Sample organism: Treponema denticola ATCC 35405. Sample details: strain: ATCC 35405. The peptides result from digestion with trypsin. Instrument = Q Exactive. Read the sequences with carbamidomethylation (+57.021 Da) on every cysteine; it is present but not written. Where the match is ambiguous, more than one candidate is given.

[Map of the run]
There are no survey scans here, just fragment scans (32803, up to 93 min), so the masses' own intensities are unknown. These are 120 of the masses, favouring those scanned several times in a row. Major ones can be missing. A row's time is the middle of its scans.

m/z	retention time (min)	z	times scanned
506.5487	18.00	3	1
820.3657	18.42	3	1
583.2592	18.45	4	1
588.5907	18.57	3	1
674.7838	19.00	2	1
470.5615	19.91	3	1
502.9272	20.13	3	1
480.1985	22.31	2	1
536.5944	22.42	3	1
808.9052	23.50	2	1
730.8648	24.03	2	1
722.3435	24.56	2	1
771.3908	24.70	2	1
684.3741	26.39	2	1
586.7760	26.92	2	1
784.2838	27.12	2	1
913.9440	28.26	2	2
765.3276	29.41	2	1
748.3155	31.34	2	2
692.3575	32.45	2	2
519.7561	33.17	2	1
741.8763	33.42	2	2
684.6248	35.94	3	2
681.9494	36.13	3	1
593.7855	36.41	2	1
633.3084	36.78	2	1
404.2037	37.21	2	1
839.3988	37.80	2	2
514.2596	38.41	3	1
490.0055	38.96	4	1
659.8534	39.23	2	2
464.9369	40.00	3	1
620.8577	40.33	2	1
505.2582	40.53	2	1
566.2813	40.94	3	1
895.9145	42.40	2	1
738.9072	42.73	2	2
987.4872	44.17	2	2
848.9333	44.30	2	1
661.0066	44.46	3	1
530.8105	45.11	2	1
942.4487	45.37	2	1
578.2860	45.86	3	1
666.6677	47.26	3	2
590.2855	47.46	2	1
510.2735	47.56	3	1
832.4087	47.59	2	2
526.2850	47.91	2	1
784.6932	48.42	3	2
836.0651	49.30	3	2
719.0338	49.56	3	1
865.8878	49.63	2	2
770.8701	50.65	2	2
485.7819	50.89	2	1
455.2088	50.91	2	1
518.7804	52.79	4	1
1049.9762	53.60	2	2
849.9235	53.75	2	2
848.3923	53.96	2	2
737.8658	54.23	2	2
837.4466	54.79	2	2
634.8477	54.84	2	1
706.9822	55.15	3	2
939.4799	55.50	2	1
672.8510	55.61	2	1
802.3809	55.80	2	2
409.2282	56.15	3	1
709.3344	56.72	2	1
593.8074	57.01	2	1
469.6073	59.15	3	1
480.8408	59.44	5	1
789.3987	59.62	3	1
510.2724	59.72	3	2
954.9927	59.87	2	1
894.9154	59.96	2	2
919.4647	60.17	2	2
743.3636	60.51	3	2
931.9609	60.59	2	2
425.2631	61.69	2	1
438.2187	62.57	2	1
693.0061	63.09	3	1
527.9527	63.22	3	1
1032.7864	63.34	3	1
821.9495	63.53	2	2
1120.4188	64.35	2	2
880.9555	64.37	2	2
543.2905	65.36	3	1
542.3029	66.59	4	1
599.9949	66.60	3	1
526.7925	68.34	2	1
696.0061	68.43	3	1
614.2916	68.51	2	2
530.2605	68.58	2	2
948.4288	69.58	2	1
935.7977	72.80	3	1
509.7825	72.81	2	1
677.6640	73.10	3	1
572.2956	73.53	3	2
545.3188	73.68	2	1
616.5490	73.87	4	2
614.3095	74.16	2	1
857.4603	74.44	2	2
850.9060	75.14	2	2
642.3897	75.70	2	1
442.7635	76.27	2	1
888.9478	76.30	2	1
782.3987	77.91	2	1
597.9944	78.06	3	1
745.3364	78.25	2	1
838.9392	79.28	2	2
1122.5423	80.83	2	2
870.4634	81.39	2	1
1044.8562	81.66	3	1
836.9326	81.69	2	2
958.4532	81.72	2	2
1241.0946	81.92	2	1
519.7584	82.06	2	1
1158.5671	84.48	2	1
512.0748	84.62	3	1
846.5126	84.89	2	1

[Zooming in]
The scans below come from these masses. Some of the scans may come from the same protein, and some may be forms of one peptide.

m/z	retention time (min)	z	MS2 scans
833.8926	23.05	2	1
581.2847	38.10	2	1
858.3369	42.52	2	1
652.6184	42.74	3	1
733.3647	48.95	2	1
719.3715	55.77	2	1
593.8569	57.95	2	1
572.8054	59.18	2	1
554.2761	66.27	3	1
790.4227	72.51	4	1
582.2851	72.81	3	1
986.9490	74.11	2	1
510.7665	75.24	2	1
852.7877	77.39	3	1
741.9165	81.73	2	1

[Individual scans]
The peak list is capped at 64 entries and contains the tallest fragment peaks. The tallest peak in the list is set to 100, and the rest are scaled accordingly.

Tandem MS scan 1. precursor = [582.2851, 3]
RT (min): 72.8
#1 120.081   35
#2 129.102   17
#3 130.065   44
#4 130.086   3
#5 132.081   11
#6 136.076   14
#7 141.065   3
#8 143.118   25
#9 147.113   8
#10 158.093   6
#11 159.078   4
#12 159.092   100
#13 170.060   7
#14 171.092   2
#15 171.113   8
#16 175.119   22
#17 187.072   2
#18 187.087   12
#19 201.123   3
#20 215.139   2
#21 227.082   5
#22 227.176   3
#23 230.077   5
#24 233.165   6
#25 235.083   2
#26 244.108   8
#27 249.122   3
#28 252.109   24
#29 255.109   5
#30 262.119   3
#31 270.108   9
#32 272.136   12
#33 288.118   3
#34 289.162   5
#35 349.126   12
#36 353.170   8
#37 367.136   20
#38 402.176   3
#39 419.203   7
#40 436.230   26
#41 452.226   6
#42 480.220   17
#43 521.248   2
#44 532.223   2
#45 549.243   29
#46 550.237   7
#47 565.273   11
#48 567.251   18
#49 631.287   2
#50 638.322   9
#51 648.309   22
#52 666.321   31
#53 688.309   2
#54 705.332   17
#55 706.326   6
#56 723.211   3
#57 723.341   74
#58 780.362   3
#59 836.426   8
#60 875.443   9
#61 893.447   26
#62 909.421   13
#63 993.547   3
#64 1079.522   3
Identified fragments:
120.081,immonium F
141.065,GT-H2O internal
143.118,GI-CO internal
158.093,y1-NH3
159.078,GT internal
159.092,immonium W
171.113,GI internal
175.119,y1
201.123,LS internal
230.077,ND internal
235.083,b2-NH3
244.108,WG internal
252.109,b2
262.119,FN internal
270.108,GTE-H2O internal
272.136,y2-NH3
288.118,GTE internal
289.162,y2
349.126,b3-H2O
353.170,y6-H2O++
367.136,b3
419.203,y3-NH3
436.230,y3
452.226,a4
480.220,b4
549.243,b5-H2O
565.273,y4
567.251,b5
638.322,a6
648.309,b6-H2O
666.321,b6
705.332,y6-H2O
723.341,y6
836.426,y7
875.443,y8-H2O
893.447,y8
909.421,b8
1079.522,b10
Best match: HNDLSVWGIGTEFNR (very high, 99%)
From: DNA helicase RecQ (recQ, Q73QW7)

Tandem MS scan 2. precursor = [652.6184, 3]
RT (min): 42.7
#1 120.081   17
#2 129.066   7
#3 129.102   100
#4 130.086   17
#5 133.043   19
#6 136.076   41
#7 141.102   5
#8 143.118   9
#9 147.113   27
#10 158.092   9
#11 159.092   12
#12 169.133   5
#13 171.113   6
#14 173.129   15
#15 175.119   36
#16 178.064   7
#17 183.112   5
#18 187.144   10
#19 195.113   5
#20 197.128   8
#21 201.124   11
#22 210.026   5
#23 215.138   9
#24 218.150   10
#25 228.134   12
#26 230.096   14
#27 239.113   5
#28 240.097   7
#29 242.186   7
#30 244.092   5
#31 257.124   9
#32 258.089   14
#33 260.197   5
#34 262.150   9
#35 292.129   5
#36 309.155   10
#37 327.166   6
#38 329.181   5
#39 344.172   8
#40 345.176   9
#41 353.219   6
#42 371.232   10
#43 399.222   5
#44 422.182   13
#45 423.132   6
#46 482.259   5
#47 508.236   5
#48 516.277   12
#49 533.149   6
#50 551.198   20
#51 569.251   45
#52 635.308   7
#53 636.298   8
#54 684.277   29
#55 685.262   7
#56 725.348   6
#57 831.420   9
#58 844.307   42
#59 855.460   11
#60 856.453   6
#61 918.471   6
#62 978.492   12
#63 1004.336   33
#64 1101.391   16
Identified fragments:
120.081,immonium F
133.043,immonium C(cam)
158.092,y1-NH3
175.119,y1
242.186,b2
244.092,GDA internal
262.150,y2
353.219,b3-H2O
371.232,b3
422.182,y3
423.132,CDF internal
533.149,PCCD internal
551.198,y8++
569.251,y4
684.277,y5
844.307,y6
855.460,b8
1004.336,y7
1101.391,y8
Best match: LKEIQGDAPCCDFCSR (very high, 99%)
From: DNA helicase RecQ (recQ, Q73QW7)

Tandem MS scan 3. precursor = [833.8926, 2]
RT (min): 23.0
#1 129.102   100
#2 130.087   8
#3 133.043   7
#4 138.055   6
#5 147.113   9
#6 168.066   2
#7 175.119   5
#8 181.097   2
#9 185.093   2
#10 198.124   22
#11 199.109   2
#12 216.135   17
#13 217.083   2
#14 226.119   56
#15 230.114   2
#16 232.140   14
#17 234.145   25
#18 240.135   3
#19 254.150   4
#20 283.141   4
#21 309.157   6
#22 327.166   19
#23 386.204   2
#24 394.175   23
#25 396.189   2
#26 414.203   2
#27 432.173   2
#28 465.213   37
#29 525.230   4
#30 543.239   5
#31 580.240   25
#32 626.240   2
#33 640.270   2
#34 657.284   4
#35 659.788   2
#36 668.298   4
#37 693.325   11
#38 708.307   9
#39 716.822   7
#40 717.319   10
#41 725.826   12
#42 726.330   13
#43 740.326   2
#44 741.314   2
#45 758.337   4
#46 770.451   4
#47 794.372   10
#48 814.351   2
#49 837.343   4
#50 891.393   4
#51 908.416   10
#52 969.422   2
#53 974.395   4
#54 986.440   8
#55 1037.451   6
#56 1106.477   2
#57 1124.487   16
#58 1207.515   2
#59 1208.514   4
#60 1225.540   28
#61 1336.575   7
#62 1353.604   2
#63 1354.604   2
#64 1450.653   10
Identified fragments:
129.102,y1-H2O
130.087,y1-NH3
133.043,immonium C(cam)
147.113,y1
198.124,b2-H2O
199.109,b2-NH3
216.135,b2
217.083,SE internal
226.119,PQ internal
230.114,QT internal
234.145,y2
309.157,PQT-H2O internal
327.166,PQT internal
394.175,y3
432.173,TSEN internal
465.213,y4
543.239,PQTSE internal
580.240,y5
657.284,PQTSEN internal
668.298,y12-H2O++
693.325,y6
708.307,b13-NH3++
716.822,b13++
717.319,y13-NH3++
725.826,y13++
726.330,y13++ isotope
794.372,y7
891.393,y8-NH3
908.416,y8
1037.451,y9
1106.477,y10-H2O
1124.487,y10
1208.514,y11-NH3
1225.540,y11
1336.575,y12-NH3
1353.604,y12
1354.604,y12 isotope
1450.653,y13
Best match: SKPQTSENTLDACSK with an M+1 precursor (very high, 99%)
From: DNA helicase RecQ (recQ, Q73QW7)

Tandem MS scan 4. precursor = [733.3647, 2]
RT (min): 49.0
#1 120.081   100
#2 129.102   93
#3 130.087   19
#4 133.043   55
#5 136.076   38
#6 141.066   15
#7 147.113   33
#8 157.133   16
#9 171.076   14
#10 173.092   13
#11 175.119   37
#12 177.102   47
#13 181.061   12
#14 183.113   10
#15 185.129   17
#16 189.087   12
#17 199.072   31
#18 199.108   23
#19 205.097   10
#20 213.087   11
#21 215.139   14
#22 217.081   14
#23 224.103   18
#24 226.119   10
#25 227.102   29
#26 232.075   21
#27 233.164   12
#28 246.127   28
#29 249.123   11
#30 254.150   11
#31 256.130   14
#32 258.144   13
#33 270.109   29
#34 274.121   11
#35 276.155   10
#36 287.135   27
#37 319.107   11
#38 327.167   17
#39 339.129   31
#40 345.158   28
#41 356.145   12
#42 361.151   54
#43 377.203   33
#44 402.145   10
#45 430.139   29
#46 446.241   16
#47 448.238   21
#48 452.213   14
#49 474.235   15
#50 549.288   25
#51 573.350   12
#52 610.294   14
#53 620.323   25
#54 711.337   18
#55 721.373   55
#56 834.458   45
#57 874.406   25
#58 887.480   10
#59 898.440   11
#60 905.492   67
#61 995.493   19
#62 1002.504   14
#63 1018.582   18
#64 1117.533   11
Identified fragments:
129.102,y1-H2O
130.087,y1-NH3
133.043,immonium C(cam)
147.113,y1
189.087,a2
199.072,b2-H2O
217.081,b2
258.144,y2-H2O
270.109,b3-H2O
276.155,y2
319.107,SAC internal
345.158,ACL internal
377.203,y3
430.139,b4-H2O
448.238,y4
549.288,y5
620.323,y6
721.373,y7
834.458,y8
887.480,y9-H2O
905.492,y9
1018.582,y10
Best match: ESACLAITATATEK (very high, 99%)
From: DNA helicase RecQ (recQ, Q73QW7)

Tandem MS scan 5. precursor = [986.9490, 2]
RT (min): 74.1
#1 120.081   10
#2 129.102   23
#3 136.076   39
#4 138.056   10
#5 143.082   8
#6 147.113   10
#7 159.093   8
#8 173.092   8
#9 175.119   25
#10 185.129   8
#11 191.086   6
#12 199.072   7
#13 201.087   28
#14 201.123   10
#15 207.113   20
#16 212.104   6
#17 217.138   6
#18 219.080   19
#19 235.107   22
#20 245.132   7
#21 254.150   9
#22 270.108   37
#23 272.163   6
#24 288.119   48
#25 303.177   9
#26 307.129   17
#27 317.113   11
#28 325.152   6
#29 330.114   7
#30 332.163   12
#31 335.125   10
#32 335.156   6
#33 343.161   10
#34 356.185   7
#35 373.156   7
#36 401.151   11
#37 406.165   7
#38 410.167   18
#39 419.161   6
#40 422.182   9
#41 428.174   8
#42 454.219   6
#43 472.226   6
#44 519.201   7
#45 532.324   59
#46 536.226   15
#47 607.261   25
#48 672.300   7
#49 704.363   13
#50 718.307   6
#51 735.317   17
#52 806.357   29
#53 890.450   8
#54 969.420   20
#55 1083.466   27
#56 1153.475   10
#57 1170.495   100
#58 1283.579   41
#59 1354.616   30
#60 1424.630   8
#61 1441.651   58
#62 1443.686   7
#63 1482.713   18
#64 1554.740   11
Identified fragments:
136.076,immonium Y
173.092,a2
175.119,y1
185.129,AI internal
191.086,SM-CO internal
201.087,b2
201.123,LS internal
207.113,YA-CO internal
217.138,ML-CO internal
219.080,SM internal
235.107,YA internal
245.132,ML internal
254.150,LSA-H2O internal
270.108,b3-H2O
272.163,LSA internal
288.119,b3
332.163,SML internal
401.151,b4-H2O
419.161,b4
422.182,y3
519.201,y4-NH3
536.226,y4
607.261,y5
672.300,b7-H2O
735.317,y6
806.357,y7
969.420,y8
1083.466,y9
1153.475,y10-NH3
1170.495,y10
1283.579,y11
1354.616,y12
1424.630,y13-NH3
1441.651,y13
1554.740,y14
Best match: AESMLSAISNYAQANSCR (very high, 99%)
From: DNA helicase RecQ (recQ, Q73QW7)

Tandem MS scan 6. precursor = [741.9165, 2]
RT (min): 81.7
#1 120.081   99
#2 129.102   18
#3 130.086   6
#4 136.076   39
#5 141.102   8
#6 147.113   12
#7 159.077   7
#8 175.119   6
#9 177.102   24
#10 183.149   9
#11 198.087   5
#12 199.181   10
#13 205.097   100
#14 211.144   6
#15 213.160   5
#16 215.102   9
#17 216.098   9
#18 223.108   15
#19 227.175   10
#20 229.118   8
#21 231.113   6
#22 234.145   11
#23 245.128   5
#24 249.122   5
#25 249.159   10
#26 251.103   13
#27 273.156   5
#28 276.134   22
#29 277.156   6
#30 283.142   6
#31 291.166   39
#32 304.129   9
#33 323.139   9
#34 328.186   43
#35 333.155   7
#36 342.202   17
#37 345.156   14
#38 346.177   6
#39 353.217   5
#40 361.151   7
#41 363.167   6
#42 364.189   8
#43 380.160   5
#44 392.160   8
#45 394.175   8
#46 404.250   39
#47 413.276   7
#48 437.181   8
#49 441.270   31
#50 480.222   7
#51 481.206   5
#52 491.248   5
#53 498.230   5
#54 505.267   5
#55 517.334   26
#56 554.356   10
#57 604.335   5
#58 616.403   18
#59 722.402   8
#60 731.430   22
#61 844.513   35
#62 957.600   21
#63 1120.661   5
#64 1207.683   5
Identified fragments:
120.081,immonium F
129.102,y1-H2O
130.086,y1-NH3
136.076,immonium Y
147.113,y1
159.077,AS internal
177.102,a2
198.087,GAS-H2O internal
199.181,II-CO internal
205.097,b2
213.160,VL internal
215.102,DV internal
216.098,GAS internal
223.108,SY-CO internal
227.175,II internal
229.118,ID internal
234.145,y2
249.159,YI-CO internal
251.103,SY internal
273.156,y3-H2O
276.134,b3
277.156,YI internal
291.166,y3
328.186,IDV internal
342.202,IID internal
345.156,b4-H2O
346.177,SYI-H2O internal
363.167,b4
364.189,SYI internal
404.250,y4
441.270,IIDV internal
505.267,YIID internal
517.334,y5
616.403,y6
731.430,y7
844.513,y8
957.600,y9
1120.661,y10
1207.683,y11
Best match: FGASYIIDVLLGSK (very high, 99%)
From: DNA helicase RecQ (recQ, Q73QW7)

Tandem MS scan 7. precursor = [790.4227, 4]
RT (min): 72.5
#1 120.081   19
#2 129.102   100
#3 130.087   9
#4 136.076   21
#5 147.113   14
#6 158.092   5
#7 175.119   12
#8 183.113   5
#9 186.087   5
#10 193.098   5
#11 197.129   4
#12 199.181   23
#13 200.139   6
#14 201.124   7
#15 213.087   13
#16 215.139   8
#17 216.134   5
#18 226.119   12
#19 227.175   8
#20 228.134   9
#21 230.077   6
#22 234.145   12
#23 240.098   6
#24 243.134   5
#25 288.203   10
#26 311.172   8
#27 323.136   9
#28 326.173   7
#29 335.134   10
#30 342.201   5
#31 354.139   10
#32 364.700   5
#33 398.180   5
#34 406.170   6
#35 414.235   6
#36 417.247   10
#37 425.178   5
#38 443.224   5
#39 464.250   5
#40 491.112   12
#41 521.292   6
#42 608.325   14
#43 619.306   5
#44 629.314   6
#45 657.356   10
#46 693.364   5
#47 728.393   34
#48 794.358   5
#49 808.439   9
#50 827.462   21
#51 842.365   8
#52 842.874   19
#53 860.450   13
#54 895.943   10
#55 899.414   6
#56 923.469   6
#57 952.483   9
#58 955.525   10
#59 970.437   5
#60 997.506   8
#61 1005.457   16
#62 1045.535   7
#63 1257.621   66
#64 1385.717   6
Identified fragments:
120.081,b2-H2O++
136.076,immonium Y
158.092,y1-NH3
175.119,y1
183.113,LS-H2O internal
186.087,NA internal
197.129,TL-H2O internal
200.139,AK internal
201.124,LS internal
215.139,TL internal
228.134,VQ internal
243.134,EL internal
288.203,y2
311.172,b3-NH3
335.134,GYN internal
364.700,b7++
398.180,PYH internal
406.170,GYNA internal
414.235,b8++
417.247,y3
443.224,b4
619.306,y5
629.314,y11++
657.356,b6
693.364,y12++
728.393,b7
827.462,b8
860.450,y8
895.943,y16++
952.483,y17++
955.525,b9
997.506,y9
1045.535,y19++
1257.621,y11
1385.717,y12
Best match: KQADTLAVQLSVLGYNAKPYHAGLSDELR with an M+1 precursor (very high, 99%)
From: DNA helicase RecQ (recQ, Q73QW7)

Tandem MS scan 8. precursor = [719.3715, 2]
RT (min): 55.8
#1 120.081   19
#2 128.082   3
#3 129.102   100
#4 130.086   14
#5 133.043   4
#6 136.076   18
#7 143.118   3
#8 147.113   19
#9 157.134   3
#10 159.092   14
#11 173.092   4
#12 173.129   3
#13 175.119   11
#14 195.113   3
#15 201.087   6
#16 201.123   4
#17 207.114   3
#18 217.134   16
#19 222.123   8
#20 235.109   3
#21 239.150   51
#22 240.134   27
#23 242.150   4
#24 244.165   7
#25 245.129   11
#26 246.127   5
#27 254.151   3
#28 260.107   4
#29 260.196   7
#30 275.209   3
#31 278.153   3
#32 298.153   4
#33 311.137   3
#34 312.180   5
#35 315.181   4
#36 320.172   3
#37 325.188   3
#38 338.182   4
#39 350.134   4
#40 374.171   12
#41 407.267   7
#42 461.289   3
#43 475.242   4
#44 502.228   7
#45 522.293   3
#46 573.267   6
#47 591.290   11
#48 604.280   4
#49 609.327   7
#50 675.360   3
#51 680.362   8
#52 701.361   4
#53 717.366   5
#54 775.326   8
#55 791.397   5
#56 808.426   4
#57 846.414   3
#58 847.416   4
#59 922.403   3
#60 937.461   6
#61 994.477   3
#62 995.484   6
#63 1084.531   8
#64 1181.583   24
Identified fragments:
120.081,immonium F
129.102,y1-H2O
130.086,y1-NH3
147.113,y1
239.150,b2-H2O
240.134,b2-NH3
260.196,y2
350.134,SDF internal
374.171,PFE internal
407.267,y3
502.228,PFEQ internal
522.293,y4
573.267,PFEQA internal
591.290,y10++
609.327,y5
680.362,y6
791.397,y7-NH3
808.426,y7
937.461,y8
1084.531,y9
1181.583,y10
Best match: QKPFEQASDFLK (very high, 99%)
From: DNA helicase RecQ (recQ, Q73QW7)

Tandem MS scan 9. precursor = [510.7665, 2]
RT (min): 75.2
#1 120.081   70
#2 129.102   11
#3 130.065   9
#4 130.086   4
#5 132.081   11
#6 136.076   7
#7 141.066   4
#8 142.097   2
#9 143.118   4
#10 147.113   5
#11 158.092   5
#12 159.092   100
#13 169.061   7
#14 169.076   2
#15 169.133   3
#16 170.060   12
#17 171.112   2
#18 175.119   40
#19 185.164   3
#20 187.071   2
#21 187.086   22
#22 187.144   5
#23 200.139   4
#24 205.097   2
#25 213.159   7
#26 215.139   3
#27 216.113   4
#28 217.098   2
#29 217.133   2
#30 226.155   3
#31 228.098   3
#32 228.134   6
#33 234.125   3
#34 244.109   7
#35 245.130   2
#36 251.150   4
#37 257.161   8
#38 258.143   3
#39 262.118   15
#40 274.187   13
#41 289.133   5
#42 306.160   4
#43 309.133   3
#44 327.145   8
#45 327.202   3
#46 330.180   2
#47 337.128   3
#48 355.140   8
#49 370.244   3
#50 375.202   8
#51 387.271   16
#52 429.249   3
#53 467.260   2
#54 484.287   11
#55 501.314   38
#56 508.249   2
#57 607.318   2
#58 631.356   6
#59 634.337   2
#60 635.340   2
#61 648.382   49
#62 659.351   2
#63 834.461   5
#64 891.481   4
Identified fragments:
120.081,immonium F
158.092,y1-NH3
159.092,immonium W
169.061,b2-H2O
175.119,y1
185.164,LV-CO internal
187.071,b2
200.139,NL-CO internal
213.159,LV internal
216.113,GW-CO internal
228.134,NL internal
234.125,FN-CO internal
244.109,GW internal
257.161,y2-NH3
262.118,FN internal
274.187,y2
327.202,NLV internal
355.140,b3-H2O
370.244,y3-NH3
375.202,FNL internal
387.271,y3
484.287,y4-NH3
501.314,y4
631.356,y5-NH3
648.382,y5
834.461,y6
891.481,y7
Best match: EGWFNLVR (very high, 99%)
From: DNA helicase RecQ (recQ, Q73QW7)

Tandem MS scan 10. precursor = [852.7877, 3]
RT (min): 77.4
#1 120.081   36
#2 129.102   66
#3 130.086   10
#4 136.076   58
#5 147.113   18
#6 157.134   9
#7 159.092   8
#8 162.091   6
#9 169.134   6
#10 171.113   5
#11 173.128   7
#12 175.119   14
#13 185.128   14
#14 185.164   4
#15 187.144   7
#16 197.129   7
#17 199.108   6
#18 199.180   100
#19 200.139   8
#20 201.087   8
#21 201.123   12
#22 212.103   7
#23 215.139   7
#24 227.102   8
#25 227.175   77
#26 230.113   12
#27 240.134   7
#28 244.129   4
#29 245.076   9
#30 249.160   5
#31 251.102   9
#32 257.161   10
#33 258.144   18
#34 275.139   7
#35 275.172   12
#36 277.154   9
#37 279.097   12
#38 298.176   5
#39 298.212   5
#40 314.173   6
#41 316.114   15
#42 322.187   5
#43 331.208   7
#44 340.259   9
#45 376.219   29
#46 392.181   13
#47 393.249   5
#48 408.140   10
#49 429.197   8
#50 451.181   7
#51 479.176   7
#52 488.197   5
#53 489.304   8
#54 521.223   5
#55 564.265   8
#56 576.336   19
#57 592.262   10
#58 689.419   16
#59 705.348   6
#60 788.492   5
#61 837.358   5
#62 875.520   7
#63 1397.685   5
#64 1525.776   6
Identified fragments:
129.102,y1-H2O
130.086,y1-NH3
136.076,immonium Y
147.113,y1
157.134,LA-CO internal
173.128,LS-CO internal
185.128,LA internal
187.144,LT-CO internal
197.129,LT-H2O internal
199.180,a2
201.087,AE internal
201.123,LS internal
212.103,TQ-H2O internal
215.139,LT internal
227.175,b2
230.113,TQ internal
244.129,KD internal
245.076,ED internal
249.160,YL-CO internal
251.102,YS internal
257.161,y2-H2O
258.144,y2-NH3
275.172,y2
277.154,YL internal
279.097,DY internal
298.212,LLA internal
314.173,LAE internal
316.114,AED internal
340.259,b3
376.219,y3
392.181,DYL internal
408.140,EDY internal
429.197,LAED internal
479.176,AEDY internal
488.197,KDED internal
489.304,y4
521.223,EDYL internal
576.336,y5
689.419,y6
788.492,y7
875.520,y8
1397.685,y12
1525.776,y13
Best match: ILLAEDYLVKDEDYSVLSLTQK with an M+1 precursor (very high, 99%)
From: DNA helicase RecQ (recQ, Q73QW7)

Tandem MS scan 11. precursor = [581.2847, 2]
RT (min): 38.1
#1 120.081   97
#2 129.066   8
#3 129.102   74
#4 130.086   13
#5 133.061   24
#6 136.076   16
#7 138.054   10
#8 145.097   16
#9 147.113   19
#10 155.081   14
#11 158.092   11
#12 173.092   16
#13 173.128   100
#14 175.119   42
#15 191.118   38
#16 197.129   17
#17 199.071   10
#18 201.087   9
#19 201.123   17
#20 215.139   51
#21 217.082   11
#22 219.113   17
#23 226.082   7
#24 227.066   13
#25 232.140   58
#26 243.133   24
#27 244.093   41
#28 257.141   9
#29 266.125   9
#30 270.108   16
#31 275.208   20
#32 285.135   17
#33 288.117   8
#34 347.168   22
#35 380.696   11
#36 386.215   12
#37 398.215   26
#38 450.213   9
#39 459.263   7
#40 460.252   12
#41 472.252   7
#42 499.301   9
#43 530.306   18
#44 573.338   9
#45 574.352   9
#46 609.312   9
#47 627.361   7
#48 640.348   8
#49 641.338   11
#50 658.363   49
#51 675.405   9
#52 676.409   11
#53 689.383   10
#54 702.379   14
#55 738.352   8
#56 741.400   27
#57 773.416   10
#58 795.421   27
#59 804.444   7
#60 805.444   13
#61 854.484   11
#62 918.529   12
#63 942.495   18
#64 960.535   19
Identified fragments: none
Best match: not identified

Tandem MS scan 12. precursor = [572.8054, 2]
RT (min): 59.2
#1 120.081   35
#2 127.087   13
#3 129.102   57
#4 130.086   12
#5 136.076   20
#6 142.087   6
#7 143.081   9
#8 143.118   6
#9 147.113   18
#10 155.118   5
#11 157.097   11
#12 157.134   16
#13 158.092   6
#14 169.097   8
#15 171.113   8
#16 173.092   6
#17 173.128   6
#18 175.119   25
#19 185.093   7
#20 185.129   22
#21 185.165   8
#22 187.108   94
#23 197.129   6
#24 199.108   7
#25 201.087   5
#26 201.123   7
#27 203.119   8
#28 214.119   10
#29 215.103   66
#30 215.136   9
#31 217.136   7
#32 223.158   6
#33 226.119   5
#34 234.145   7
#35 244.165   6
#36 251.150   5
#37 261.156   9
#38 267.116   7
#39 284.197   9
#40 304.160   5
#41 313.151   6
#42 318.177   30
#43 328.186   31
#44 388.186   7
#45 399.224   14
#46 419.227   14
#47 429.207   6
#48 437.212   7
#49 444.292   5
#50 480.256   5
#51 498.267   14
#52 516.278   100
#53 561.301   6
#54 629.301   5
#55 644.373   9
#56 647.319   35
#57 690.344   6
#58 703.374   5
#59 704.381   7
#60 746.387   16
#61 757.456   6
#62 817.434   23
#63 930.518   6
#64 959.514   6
Identified fragments:
129.102,y1-H2O
130.086,y1-NH3
143.118,AV-CO internal
147.113,y1
157.134,LA-CO internal
171.113,AV internal
185.129,LA internal
187.108,a2
199.108,PT internal
215.103,b2
261.156,y3
284.197,VLA internal
313.151,PTGG internal
318.177,y4
328.186,b3
399.224,b4
419.227,y5
498.267,y6-H2O
516.278,y6
647.319,y7
746.387,y8
Best match: DVLAVMPTGGGK (very high, 99%)
From: DNA helicase RecQ (recQ, Q73QW7)

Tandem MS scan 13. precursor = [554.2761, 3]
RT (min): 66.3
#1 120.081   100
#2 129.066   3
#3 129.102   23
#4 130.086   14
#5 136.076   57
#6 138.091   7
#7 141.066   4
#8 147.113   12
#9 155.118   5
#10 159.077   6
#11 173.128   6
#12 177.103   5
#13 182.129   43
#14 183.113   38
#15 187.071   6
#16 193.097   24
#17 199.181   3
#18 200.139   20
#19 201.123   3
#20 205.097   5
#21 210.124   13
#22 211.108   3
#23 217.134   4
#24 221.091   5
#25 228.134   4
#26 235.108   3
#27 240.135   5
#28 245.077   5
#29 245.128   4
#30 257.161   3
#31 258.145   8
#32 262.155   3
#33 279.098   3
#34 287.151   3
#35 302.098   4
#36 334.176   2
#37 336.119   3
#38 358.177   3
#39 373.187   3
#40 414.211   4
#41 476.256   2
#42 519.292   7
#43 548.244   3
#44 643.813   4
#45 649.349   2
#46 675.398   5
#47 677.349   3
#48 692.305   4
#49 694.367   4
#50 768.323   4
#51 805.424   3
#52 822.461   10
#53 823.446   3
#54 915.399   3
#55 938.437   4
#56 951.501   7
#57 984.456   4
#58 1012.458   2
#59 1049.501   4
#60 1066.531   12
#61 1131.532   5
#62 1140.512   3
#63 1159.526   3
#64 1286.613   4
Identified fragments:
120.081,immonium F
129.102,y1-H2O
130.086,y1-NH3
136.076,immonium Y
138.091,y2++
147.113,y1
177.103,FG-CO internal
193.097,GY-CO internal
200.139,a2
205.097,FG internal
210.124,b2-H2O
211.108,b2-NH3
217.134,PF-CO internal
221.091,GY internal
228.134,b2
245.077,DE internal
245.128,PF internal
257.161,y2-H2O
258.145,y2-NH3
279.098,YD internal
336.119,GYD internal
358.177,b3-NH3
373.187,PFQ internal
414.211,b4-H2O
476.256,y7++
519.292,y4
548.244,DEFR internal
643.813,y10++
675.398,y5
692.305,b6-H2O
822.461,y6
951.501,y7
1049.501,y8-NH3
1066.531,y8
1286.613,y10
Best match: QVFGYDEFRPFQK (very high, 99%)
From: DNA helicase RecQ (recQ, Q73QW7)

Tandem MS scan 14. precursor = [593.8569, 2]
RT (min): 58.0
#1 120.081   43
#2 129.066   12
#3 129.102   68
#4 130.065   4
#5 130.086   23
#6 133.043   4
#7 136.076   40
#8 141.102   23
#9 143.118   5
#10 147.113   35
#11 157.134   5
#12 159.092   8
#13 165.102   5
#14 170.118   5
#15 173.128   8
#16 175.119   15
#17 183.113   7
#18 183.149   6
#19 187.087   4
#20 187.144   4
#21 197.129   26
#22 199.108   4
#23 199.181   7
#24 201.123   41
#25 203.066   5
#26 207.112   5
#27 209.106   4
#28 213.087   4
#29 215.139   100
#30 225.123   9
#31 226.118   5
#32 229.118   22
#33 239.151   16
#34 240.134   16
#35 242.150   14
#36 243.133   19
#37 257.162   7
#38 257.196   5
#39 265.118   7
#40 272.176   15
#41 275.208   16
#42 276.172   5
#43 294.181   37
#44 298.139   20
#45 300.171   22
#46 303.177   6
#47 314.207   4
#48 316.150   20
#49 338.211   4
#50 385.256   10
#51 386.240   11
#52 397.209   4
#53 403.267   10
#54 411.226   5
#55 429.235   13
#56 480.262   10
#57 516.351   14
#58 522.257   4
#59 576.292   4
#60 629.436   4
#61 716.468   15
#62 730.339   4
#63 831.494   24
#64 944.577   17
Identified fragments:
129.102,y1-H2O
130.086,y1-NH3
147.113,y1
215.139,a2
225.123,b2-H2O
243.133,b2
257.196,y2-H2O
275.208,y2
298.139,IDS-H2O internal
314.207,SLL internal
316.150,IDS internal
338.211,b3-H2O
385.256,y3-H2O
386.240,y3-NH3
403.267,y3
429.235,IIDS internal
516.351,y4
629.436,y5
716.468,y6
831.494,y7
944.577,y8
Best match: EIIDSLLQKK (very high, 99%)
From: DNA helicase RecQ (recQ, Q73QW7)

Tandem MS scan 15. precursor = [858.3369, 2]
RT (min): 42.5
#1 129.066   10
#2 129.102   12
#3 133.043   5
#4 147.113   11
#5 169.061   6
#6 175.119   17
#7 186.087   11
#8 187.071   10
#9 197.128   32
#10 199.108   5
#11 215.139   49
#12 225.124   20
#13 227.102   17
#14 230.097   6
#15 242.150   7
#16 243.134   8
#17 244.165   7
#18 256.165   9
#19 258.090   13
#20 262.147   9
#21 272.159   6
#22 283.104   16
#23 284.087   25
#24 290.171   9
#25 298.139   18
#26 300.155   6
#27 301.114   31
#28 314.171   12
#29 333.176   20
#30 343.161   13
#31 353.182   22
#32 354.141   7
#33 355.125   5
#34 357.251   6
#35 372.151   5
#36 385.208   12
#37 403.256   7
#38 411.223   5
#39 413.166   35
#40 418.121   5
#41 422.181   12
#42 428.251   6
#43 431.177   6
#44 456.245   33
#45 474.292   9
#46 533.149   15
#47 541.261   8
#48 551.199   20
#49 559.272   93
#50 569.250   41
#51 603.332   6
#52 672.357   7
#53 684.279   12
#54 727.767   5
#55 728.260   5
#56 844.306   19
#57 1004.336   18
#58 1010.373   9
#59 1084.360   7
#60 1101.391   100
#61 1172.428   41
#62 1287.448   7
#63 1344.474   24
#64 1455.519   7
Identified fragments:
133.043,immonium C(cam)
175.119,y1
186.087,QG internal
187.071,DA internal
215.139,a2
225.124,b2-H2O
230.097,PC-CO internal
242.150,IQ internal
243.134,b2
258.090,PC internal
301.114,QGD internal
353.182,b3-H2O
372.151,QGDA internal
418.121,PCC internal
422.181,y3
533.149,PCCD internal
551.199,y8++
569.250,y4
684.279,y5
727.767,y12-H2O++
728.260,y12-NH3++
844.306,y6
1004.336,y7
1084.360,y8-NH3
1101.391,y8
1172.428,y9
1287.448,y10
1344.474,y11
1455.519,y12-NH3
Best match: EIQGDAPCCDFCSR with an M+1 precursor (very high, 99%)
From: DNA helicase RecQ (recQ, Q73QW7)

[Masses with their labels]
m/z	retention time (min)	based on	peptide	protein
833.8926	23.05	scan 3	SKPQTSENTLDACSK with an M+1 precursor	recQ
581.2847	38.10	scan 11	unassigned	-
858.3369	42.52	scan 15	EIQGDAPCCDFCSR with an M+1 precursor	recQ
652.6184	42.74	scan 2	LKEIQGDAPCCDFCSR	recQ
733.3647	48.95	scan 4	ESACLAITATATEK	recQ
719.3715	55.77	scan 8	QKPFEQASDFLK	recQ
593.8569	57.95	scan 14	EIIDSLLQKK	recQ
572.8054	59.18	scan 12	DVLAVMPTGGGK	recQ
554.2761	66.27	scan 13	QVFGYDEFRPFQK	recQ
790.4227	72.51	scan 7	KQADTLAVQLSVLGYNAKPYHAGLSDELR with an M+1 precursor	recQ
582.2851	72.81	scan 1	HNDLSVWGIGTEFNR	recQ
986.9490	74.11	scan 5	AESMLSAISNYAQANSCR	recQ
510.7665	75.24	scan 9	EGWFNLVR	recQ
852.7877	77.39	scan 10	ILLAEDYLVKDEDYSVLSLTQK with an M+1 precursor	recQ
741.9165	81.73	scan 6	FGASYIIDVLLGSK	recQ

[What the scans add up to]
- Scans 1, 2, 3, 4, 5, 6, 7, 8, 9, 10, 12, 13, 14 and 15: 14 peptides of DNA helicase RecQ (recQ, Q73QW7). These scans cover residues 23-57, 178-191, 225-236, 251-279, 367-384, 401-416, 442-455, 464-508 and 539-553 of its 626 residues.